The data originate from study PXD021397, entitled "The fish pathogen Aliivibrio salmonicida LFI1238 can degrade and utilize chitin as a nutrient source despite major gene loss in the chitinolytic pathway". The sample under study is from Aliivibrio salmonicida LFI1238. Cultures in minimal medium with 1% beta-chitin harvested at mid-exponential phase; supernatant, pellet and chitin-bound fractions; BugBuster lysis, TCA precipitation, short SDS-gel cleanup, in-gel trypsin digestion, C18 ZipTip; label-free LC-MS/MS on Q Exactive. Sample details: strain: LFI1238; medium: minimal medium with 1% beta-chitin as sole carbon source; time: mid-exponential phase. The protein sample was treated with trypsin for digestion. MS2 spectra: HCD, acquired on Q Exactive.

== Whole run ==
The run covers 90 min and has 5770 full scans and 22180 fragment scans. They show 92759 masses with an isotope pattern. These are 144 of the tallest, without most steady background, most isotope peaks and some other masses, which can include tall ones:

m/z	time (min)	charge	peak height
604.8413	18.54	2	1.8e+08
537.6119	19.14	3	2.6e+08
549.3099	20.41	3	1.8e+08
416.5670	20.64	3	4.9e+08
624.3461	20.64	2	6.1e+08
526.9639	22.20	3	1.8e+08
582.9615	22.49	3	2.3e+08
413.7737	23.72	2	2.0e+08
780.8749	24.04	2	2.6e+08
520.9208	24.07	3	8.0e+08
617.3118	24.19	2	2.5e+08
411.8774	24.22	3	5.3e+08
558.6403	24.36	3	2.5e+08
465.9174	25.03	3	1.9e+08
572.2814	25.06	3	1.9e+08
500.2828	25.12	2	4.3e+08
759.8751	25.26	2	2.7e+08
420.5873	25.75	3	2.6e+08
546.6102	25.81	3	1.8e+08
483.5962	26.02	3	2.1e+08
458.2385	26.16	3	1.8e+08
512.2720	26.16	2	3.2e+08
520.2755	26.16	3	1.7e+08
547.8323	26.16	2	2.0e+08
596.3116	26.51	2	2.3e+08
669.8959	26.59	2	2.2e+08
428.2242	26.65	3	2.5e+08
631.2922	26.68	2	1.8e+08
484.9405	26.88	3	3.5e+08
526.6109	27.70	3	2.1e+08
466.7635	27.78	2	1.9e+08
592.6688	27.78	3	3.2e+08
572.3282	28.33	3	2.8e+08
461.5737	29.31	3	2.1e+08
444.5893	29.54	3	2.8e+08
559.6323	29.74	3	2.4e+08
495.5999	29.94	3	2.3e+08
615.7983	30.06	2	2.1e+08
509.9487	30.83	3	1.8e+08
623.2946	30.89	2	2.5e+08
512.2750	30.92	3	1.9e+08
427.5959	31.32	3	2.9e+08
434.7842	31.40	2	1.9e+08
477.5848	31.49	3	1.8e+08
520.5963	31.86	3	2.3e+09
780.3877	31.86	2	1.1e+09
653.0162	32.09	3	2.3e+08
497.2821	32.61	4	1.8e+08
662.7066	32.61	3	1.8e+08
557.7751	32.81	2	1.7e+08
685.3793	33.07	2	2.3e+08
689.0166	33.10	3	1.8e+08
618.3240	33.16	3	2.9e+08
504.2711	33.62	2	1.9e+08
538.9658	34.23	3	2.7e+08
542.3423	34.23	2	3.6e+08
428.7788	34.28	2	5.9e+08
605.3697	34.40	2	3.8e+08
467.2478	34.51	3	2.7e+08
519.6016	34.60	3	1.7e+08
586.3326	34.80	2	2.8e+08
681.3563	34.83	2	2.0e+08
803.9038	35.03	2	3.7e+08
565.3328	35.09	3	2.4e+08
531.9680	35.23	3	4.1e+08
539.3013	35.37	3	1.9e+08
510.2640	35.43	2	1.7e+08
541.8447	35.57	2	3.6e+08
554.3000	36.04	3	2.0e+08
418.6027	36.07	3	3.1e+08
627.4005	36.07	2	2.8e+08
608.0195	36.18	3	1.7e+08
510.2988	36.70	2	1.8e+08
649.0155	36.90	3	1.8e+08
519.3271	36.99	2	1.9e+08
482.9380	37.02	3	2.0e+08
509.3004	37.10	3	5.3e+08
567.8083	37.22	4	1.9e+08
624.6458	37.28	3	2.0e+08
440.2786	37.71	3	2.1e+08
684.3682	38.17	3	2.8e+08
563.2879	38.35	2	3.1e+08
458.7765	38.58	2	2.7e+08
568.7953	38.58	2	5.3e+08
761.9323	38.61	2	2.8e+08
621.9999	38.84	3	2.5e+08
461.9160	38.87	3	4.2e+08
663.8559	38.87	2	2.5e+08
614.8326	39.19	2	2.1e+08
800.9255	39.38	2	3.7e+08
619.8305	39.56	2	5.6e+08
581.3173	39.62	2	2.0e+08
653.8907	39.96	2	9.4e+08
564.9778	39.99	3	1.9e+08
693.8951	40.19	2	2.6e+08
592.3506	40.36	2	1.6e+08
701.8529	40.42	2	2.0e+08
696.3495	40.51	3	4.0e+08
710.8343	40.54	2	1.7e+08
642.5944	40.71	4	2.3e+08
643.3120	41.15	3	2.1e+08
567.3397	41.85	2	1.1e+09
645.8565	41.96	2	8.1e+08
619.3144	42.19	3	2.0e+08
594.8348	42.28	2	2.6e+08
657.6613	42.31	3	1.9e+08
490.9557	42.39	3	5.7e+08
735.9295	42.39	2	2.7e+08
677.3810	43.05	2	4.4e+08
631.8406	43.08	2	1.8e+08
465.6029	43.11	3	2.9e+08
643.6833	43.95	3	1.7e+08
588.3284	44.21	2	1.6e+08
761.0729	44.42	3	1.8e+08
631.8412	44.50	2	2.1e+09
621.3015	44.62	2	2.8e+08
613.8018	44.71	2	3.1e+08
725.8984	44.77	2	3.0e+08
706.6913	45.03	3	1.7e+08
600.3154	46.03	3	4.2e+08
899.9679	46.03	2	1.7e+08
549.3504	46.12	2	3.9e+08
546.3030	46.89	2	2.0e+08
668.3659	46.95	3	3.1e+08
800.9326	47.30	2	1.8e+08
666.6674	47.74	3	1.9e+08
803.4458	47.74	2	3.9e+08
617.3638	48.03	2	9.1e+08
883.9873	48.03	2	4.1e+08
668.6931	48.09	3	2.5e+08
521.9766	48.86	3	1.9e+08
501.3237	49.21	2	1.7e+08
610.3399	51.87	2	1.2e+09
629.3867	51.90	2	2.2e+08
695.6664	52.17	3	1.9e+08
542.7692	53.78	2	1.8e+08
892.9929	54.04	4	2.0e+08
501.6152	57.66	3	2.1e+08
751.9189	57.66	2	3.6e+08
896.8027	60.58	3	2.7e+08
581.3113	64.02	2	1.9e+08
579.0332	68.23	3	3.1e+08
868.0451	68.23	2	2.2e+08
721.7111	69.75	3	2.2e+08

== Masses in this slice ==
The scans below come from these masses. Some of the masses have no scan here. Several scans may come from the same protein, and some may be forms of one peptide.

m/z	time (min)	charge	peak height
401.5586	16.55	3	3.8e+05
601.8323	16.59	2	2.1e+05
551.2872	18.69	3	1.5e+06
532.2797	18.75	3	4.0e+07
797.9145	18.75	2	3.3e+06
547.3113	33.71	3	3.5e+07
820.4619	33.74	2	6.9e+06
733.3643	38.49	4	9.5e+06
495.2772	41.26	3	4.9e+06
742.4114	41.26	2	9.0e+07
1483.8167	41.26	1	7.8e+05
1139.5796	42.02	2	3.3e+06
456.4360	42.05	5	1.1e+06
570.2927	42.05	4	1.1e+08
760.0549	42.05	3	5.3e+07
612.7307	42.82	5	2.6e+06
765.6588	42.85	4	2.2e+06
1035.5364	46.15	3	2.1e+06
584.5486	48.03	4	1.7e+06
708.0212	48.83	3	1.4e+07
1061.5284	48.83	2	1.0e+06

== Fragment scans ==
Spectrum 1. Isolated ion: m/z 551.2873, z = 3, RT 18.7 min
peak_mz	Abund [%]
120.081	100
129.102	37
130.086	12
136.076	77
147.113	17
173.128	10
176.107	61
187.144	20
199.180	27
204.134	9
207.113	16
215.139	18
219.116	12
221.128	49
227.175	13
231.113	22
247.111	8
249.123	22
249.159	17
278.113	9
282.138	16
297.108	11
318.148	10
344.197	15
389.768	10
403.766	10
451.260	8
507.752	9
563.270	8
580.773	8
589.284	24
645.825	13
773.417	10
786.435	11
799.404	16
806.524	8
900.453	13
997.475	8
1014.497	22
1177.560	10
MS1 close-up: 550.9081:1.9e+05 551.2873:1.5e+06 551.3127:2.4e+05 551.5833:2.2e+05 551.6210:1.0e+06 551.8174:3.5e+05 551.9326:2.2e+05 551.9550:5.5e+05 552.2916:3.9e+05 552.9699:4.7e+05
Proposed sequence: FTLLYNTSENHK(+57.02)K
Certainty: weak
Runners-up: FTLLYNTSENH(+57.02)KK [very weak]; FTLLYNTSE(+57.02)NHKK [very weak]
From: Oligopeptide transport system permease protein B (oppA, B6EH49), if the peptide is right
Peak assignments, assuming the first: 120.081 [imm F], 129.102 [y1-H2O], 130.086 [y1-NH3], 136.076 [imm Y], 147.113 [y1], 187.144 [TL-CO internal], 199.180 [LL-CO internal], 215.139 [TL internal], 221.128 [a2], 227.175 [LL internal], 231.113 [b2-H2O], 249.123 [b2], 278.113 [YN internal], 344.197 [b3-H2O], 507.752 [y8++], 580.773 [y9-NH3++], 589.284 [y9++], 645.825 [y10++], 799.404 [y6], 900.453 [y7], 997.475 [y8-NH3], 1014.497 [y8], 1177.560 [y9]

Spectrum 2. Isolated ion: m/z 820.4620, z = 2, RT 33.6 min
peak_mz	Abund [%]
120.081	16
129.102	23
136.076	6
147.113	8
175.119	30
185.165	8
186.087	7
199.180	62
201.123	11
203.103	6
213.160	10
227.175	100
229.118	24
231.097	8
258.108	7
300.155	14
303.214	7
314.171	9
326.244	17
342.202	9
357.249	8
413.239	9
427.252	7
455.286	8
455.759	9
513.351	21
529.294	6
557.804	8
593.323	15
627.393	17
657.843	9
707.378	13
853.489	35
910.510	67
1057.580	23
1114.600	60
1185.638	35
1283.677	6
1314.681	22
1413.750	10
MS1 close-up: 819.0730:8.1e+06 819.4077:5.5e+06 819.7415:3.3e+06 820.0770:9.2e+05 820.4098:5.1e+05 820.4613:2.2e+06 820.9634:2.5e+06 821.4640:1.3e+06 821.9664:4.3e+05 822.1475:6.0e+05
Proposed sequence: unknown

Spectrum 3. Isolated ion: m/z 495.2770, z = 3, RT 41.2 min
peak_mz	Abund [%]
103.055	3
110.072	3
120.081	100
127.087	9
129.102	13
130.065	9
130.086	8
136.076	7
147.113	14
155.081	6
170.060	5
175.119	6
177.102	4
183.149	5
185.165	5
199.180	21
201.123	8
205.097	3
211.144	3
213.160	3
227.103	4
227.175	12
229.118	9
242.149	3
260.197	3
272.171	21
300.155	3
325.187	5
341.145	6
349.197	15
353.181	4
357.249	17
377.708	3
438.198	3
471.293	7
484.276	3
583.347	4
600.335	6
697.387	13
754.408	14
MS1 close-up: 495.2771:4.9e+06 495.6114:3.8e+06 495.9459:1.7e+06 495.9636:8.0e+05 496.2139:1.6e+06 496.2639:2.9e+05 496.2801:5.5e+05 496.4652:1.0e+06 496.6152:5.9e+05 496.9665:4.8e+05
Proposed sequence: LLVEAGFGPENPLK
Certainty: very strong
From: Oligopeptide transport system permease protein B (oppA, B6EH49)
Peak assignments: 120.081 [imm F], 127.087 [GP-CO internal], 129.102 [y1-H2O], 130.086 [y1-NH3], 147.113 [y1], 155.081 [GP internal], 177.102 [GF-CO internal], 183.149 [PL-CO internal], 185.165 [LV-CO internal], 199.180 [a2], 201.123 [VE-CO internal], 205.097 [GF internal], 211.144 [PL internal], 213.160 [LV internal], 227.103 [PE internal], 227.175 [b2], 229.118 [VE internal], 260.197 [y2], 300.155 [VEA internal], 325.187 [NPL internal], 341.145 [PEN internal], 349.197 [y6++], 357.249 [y3], 377.708 [y7++], 438.198 [PENP internal], 471.293 [y4], 583.347 [b6], 600.335 [y5], 697.387 [y6], 754.408 [y7]

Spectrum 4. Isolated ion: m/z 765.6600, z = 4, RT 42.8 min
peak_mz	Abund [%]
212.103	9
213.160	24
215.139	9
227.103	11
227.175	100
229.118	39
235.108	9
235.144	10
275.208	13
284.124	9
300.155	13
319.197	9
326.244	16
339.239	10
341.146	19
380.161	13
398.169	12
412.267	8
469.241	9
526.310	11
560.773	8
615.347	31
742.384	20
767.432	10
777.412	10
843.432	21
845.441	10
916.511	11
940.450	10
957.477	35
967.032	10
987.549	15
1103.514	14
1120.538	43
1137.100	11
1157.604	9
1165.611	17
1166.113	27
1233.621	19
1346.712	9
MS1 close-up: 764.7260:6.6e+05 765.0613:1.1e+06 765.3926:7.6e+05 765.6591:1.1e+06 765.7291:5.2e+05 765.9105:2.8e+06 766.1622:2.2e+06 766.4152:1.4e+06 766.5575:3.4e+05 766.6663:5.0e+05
Compared with scan 3, this peptide measures about 1575.80 Da heavier. Recurring here: scan 3's b2. Moved by the same mass, divided by the ion's charge: that scan's y6++ to 1137.100 (y19++ here), y7++ to 1165.611 (y20++ here).
Proposed sequence: LLVEAGFGPENPLKFTLLYNTSENHKK
Certainty: very strong
From: Oligopeptide transport system permease protein B (oppA, B6EH49)
Peak assignments: 212.103 [NP internal], 213.160 [LV internal], 215.139 [TL internal], 227.103 [PE internal], 227.175 [b2], 229.118 [VE internal], 275.208 [y2], 284.124 [GPE internal], 300.155 [VEA internal], 326.244 [b3], 339.239 [PLK internal], 341.146 [PEN internal], 412.267 [y3], 526.310 [y4], 560.773 [y9++], 742.384 [y6], 777.412 [y20+++], 843.432 [y7], 845.441 [y22+++], 940.450 [y8-NH3], 957.477 [y8], 967.032 [y16++], 1103.514 [y9-NH3], 1120.538 [y9], 1137.100 [y19++], 1165.611 [y20++], 1166.113 [y20++ isotope], 1233.621 [y10], 1346.712 [y11]
Likely co-fragmented peptide: FSYVNPTQIHFGQGQIAAIATSIPQDKK, 4+, precursor 765.65. Ions: 235.108 [b2], 398.169 [b3], 615.347 [y5], 916.511 [y8], 987.549 [y9]

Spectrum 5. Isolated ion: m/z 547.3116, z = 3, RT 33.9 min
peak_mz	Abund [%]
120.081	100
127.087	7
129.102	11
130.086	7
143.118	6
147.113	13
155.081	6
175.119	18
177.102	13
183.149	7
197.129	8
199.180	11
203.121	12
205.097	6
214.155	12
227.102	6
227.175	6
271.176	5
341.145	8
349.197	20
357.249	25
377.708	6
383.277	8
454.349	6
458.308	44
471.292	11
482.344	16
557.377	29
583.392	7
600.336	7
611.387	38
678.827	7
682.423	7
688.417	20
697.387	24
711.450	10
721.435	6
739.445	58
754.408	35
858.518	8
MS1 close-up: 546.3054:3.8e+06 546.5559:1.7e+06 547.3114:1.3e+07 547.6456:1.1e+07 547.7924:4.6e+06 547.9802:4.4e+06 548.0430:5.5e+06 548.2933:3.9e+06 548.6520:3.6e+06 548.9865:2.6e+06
Compared with scan 3, the neutral mass is about 156.10 Da heavier. The peaks in common include scan 3's y1, y3, y4, y5, y6, y6++, y7 and y7++. Moved by the same mass: that scan's b2 to 383.277 (b3 here), b6 to 739.445 (b7 here).
Proposed sequence: RLLVEAGFGPENPLK
Certainty: very strong
From: Oligopeptide transport system permease protein B (oppA, B6EH49)
Peak assignments: 120.081 [imm F], 127.087 [b2-NH3++], 129.102 [y1-H2O], 130.086 [y1-NH3], 147.113 [y1], 155.081 [GP internal], 177.102 [GF-CO internal], 199.180 [LL-CO internal], 205.097 [GF internal], 227.102 [PE internal], 227.175 [LL internal], 341.145 [PEN internal], 349.197 [y6++], 357.249 [y3], 377.708 [y7++], 383.277 [b3], 454.349 [a4], 471.292 [y4], 482.344 [b4], 583.392 [a5], 600.336 [y5], 611.387 [b5], 682.423 [b6], 697.387 [y6], 711.450 [a7], 721.435 [b7-H2O], 739.445 [b7], 754.408 [y7]

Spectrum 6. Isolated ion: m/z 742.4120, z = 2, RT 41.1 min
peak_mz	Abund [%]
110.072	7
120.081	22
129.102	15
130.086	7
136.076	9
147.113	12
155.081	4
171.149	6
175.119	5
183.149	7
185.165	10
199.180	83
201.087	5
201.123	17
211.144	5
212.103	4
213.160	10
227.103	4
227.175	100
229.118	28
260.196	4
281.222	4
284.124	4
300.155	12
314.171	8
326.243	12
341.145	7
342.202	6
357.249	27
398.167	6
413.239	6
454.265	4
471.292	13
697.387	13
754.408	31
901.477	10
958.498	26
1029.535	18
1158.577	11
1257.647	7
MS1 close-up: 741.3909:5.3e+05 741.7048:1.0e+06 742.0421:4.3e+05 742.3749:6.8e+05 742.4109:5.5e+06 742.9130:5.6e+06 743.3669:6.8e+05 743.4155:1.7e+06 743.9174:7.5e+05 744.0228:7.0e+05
Same neutral mass as scan 3, at another charge and at about the same time. Shared peaks include that scan's b2, y1, y2, y3, y4, y6 and y7.
Proposed sequence: LLVEAGFGPENPLK
Certainty: very strong
From: Oligopeptide transport system permease protein B (oppA, B6EH49)
Peak assignments: 120.081 [imm F], 129.102 [y1-H2O], 130.086 [y1-NH3], 147.113 [y1], 155.081 [GP internal], 183.149 [PL-CO internal], 185.165 [LV-CO internal], 199.180 [a2], 201.087 [EA internal], 201.123 [VE-CO internal], 211.144 [PL internal], 212.103 [NP internal], 213.160 [LV internal], 227.103 [PE internal], 227.175 [b2], 229.118 [VE internal], 260.196 [y2], 284.124 [GPE internal], 300.155 [VEA internal], 326.243 [b3], 341.145 [PEN internal], 342.202 [LVE internal], 357.249 [y3], 398.167 [GPEN internal], 413.239 [LVEA internal], 454.265 [y4-NH3], 471.292 [y4], 697.387 [y6], 754.408 [y7], 901.477 [y8], 958.498 [y9], 1029.535 [y10], 1158.577 [y11], 1257.647 [y12]

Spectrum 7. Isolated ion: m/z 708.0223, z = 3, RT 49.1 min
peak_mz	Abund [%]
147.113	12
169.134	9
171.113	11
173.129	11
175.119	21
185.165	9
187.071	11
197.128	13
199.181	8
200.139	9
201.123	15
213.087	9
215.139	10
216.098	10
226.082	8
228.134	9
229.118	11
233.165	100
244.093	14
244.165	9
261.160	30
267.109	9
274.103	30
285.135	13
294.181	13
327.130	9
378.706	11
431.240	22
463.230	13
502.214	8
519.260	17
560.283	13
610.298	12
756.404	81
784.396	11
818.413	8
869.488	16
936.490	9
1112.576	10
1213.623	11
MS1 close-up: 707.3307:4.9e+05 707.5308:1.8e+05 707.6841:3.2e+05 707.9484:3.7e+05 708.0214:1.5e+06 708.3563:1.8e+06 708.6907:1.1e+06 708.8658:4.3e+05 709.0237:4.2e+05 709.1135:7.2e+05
Proposed sequence: FLSGELDFTNELPVEHFK
Certainty: very strong
From: Oligopeptide transport system permease protein B (oppA, B6EH49)
Peak assignments: 147.113 [y1], 169.134 [PV-CO internal], 173.129 [LS-CO internal], 187.071 [GE internal], 197.128 [PV internal], 201.123 [LS internal], 216.098 [TN internal], 226.082 [NE-H2O internal], 229.118 [LD internal], 233.165 [a2], 244.093 [NE internal], 261.160 [b2], 267.109 [EH internal], 274.103 [SGE internal], 285.135 [HF internal], 294.181 [y2], 378.706 [y6++], 431.240 [y3], 463.230 [PVEH internal], 560.283 [y4], 610.298 [PVEHF internal], 756.404 [y6], 869.488 [y7], 1112.576 [y9], 1213.623 [y10]

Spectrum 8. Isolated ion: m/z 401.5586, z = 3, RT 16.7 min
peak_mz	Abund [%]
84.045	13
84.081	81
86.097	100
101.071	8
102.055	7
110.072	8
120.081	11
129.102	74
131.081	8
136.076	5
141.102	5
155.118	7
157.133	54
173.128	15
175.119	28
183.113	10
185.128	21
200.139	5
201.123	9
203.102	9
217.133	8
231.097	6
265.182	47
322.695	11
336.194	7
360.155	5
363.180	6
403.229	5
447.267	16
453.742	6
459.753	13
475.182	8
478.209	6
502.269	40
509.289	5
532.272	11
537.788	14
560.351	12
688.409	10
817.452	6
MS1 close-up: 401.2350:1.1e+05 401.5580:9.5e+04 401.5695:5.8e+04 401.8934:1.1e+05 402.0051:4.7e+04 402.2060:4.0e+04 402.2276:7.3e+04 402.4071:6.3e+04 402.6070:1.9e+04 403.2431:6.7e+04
Proposed sequence: KAPFDDVRVR
Certainty: very strong
From: Oligopeptide transport system permease protein B (oppA, B6EH49)
Peak assignments: 84.081 [imm K-NH3], 120.081 [imm F], 175.119 [y1], 183.113 [b2-NH3], 200.139 [b2], 265.182 [y4++], 322.695 [y5++], 360.155 [PFD internal], 453.742 [y7++], 475.182 [PFDD internal], 502.269 [y8++], 537.788 [y9++]
Likely co-fragmented peptide: ALVTEQLSGKR, 3+, precursor 401.23. Ions: 185.128 [b2], 447.267 [y4], 560.351 [y5], 688.409 [y6], 817.452 [y7]

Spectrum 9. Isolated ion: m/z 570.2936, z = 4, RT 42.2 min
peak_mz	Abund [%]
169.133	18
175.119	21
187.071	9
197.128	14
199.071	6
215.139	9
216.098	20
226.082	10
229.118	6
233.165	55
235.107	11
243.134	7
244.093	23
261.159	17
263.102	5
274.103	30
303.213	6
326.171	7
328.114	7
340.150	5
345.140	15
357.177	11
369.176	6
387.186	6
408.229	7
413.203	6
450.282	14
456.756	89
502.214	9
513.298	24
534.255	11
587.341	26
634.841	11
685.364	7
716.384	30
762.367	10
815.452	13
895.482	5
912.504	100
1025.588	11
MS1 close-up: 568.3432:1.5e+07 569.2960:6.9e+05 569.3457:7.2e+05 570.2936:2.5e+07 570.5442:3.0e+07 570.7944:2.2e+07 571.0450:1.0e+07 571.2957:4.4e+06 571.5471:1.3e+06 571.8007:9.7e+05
Compared with scan 7, this peptide measures about 156.10 Da heavier. Shared peaks include that scan's b2. Shifted by that mass: that scan's y1 to 303.213 (y2 here), y2 to 450.282 (y3 here), y3 to 587.341 (y4 here), y4 to 716.384 (y5 here), y6 to 912.504 (y7 here).
Proposed sequence: FLSGELDFTNELPVEHFKR
Certainty: very strong
From: Oligopeptide transport system permease protein B (oppA, B6EH49)
Peak assignments: 169.133 [PV-CO internal], 175.119 [y1], 187.071 [GE internal], 197.128 [PV internal], 215.139 [EL-CO internal], 216.098 [TN internal], 226.082 [NE-H2O internal], 229.118 [LD internal], 233.165 [a2], 235.107 [DF-CO internal], 243.134 [EL internal], 244.093 [NE internal], 261.159 [b2], 263.102 [DF internal], 274.103 [SGE internal], 303.213 [y2], 326.171 [PVE internal], 345.140 [TNE internal], 357.177 [NEL internal], 387.186 [LSGE internal], 408.229 [y6++], 450.282 [y3], 456.756 [y7++], 513.298 [y8++], 534.255 [b5], 587.341 [y4], 634.841 [y10++], 685.364 [y11++], 716.384 [y5], 762.367 [b7], 815.452 [y6], 895.482 [y7-NH3], 912.504 [y7], 1025.588 [y8]

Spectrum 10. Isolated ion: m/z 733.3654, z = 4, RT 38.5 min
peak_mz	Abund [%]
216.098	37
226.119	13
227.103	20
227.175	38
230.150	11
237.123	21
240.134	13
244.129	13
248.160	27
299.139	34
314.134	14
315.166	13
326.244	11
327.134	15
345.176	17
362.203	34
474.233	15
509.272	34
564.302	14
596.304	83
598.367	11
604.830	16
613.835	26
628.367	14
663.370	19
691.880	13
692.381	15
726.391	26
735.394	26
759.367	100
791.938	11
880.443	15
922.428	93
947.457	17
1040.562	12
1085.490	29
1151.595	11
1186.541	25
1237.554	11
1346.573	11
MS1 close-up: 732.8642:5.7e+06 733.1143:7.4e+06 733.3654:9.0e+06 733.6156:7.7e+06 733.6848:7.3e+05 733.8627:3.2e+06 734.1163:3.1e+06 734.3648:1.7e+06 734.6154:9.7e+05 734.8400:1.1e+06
Proposed sequence: LKKEEPESVSVVGSLC(+57.02)TYYYSFNTK selected as M+2
Certainty: very strong
From: Oligopeptide transport system permease protein B (oppA, B6EH49)
Peak assignments: 216.098 [NT internal], 226.119 [VGS-H2O internal], 227.103 [EP internal], 230.150 [y2-H2O], 244.129 [VGS internal], 248.160 [y2], 299.139 [YY-CO internal], 314.134 [PES internal], 327.134 [YY internal], 345.176 [y3-NH3], 362.203 [y3], 509.272 [y4], 564.302 [b10++], 596.304 [y5], 604.830 [b11-H2O++], 613.835 [b11++], 628.367 [b5], 663.370 [b12++], 691.880 [b13++], 692.381 [b13++ isotope], 726.391 [b14-H2O++], 735.394 [b14++], 759.367 [y6], 791.938 [b15++], 922.428 [y7], 1040.562 [b9], 1085.490 [y8], 1186.541 [y9], 1346.573 [y10]

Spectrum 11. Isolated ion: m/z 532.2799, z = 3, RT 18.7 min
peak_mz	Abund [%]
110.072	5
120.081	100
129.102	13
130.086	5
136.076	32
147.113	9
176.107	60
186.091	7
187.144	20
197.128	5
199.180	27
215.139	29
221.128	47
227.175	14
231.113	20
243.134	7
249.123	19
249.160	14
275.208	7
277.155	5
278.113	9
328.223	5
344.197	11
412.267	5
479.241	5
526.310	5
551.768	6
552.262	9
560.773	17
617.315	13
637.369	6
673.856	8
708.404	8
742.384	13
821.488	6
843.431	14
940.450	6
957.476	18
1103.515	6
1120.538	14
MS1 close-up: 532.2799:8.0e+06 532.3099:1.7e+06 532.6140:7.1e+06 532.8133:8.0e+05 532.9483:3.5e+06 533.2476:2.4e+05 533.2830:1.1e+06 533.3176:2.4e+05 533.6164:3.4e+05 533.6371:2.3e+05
Compared with scan 4, this peptide measures about 1464.79 Da lighter. Recurring here: scan 4's y2, y3, y4, y6, y7, y8, y9 and y9++.
Proposed sequence: FTLLYNTSENHKK
Certainty: very strong
From: Oligopeptide transport system permease protein B (oppA, B6EH49)
Peak assignments: 110.072 [imm H], 120.081 [imm F], 129.102 [y1-H2O], 130.086 [y1-NH3], 136.076 [imm Y], 147.113 [y1], 187.144 [TL-CO internal], 197.128 [TL-H2O internal], 199.180 [LL-CO internal], 215.139 [TL internal], 221.128 [a2], 227.175 [LL internal], 231.113 [b2-H2O], 249.123 [b2], 249.160 [LY-CO internal], 275.208 [y2], 277.155 [LY internal], 278.113 [YN internal], 328.223 [TLL internal], 344.197 [b3-H2O], 412.267 [y3], 479.241 [y8++], 526.310 [y4], 551.768 [y9-H2O++], 552.262 [y9-NH3++], 560.773 [y9++], 617.315 [y10++], 673.856 [y11++], 742.384 [y6], 843.431 [y7], 940.450 [y8-NH3], 957.476 [y8], 1103.515 [y9-NH3], 1120.538 [y9]

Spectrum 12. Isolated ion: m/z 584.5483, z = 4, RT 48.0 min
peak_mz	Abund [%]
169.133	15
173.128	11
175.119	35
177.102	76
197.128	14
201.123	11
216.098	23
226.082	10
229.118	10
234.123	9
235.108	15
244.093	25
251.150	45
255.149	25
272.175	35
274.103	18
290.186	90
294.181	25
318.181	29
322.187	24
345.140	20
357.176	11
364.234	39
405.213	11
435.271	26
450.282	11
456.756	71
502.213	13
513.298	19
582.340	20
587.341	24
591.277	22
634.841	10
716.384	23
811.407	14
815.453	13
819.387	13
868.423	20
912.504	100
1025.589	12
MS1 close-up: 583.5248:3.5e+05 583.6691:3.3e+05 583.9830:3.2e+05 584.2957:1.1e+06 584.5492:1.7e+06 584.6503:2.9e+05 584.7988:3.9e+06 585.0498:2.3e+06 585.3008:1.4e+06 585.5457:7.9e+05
Relative to scan 9, this peptide measures about 57.02 Da heavier. The peaks in common include scan 9's y4, y5, y6, y7, y7++, y8, y8++ and y10++. Shifted by that mass: that scan's b2 to 318.181, b5 to 591.277, b7 to 819.387.
Proposed sequence: (+57.02)-FLSGELDFTNELPVEHFKR
Certainty: moderate
From: Oligopeptide transport system permease protein B (oppA, B6EH49), if the peptide is right
Peak assignments: 169.133 [PV-CO internal], 173.128 [LS-CO internal], 175.119 [y1], 177.102 [a1], 197.128 [PV internal], 201.123 [LS internal], 216.098 [TN internal], 226.082 [NE-H2O internal], 229.118 [LD internal], 244.093 [NE internal], 274.103 [SGE internal], 290.186 [a2], 318.181 [b2], 345.140 [TNE internal], 357.176 [NEL internal], 405.213 [b3], 450.282 [y3], 456.756 [y7++], 513.298 [y8++], 587.341 [y4], 591.277 [b5], 634.841 [y10++], 716.384 [y5], 815.453 [y6], 819.387 [b7], 912.504 [y7], 1025.589 [y8]

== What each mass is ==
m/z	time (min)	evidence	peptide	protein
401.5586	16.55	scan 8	KAPFDDVRVR	oppA
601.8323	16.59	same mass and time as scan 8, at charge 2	KAPFDDVRVR	oppA
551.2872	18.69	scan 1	FTLLYNTSENHK(+57.02)K (only a guess)	oppA, if the peptide is right
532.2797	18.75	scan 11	FTLLYNTSENHKK	oppA
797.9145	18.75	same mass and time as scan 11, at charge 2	FTLLYNTSENHKK	oppA
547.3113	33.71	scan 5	RLLVEAGFGPENPLK	oppA
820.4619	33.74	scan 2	no label	-
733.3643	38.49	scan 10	LKKEEPESVSVVGSLC(+57.02)TYYYSFNTK selected as M+2	oppA
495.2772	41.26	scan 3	LLVEAGFGPENPLK	oppA
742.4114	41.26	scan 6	LLVEAGFGPENPLK	oppA
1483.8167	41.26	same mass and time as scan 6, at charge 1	LLVEAGFGPENPLK	oppA
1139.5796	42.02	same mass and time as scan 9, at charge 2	FLSGELDFTNELPVEHFKR	oppA
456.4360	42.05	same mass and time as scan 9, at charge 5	FLSGELDFTNELPVEHFKR	oppA
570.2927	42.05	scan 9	FLSGELDFTNELPVEHFKR	oppA
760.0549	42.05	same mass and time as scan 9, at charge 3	FLSGELDFTNELPVEHFKR	oppA
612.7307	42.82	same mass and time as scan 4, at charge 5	LLVEAGFGPENPLKFTLLYNTSENHKK	oppA
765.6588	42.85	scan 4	LLVEAGFGPENPLKFTLLYNTSENHKK	oppA
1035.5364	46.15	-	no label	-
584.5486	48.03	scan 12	(+57.02)-FLSGELDFTNELPVEHFKR (uncertain)	oppA, if the peptide is right
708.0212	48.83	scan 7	FLSGELDFTNELPVEHFK	oppA
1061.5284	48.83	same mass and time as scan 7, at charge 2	FLSGELDFTNELPVEHFK	oppA

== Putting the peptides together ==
- Scans 3, 4, 5, 6, 7, 8, 9, 10 and 11: 8 peptides of Oligopeptide transport system permease protein B (oppA, B6EH49). These scans cover residues 274-327 and 383-410 of its 554 residues. Scans 1 and 12 may belong here too.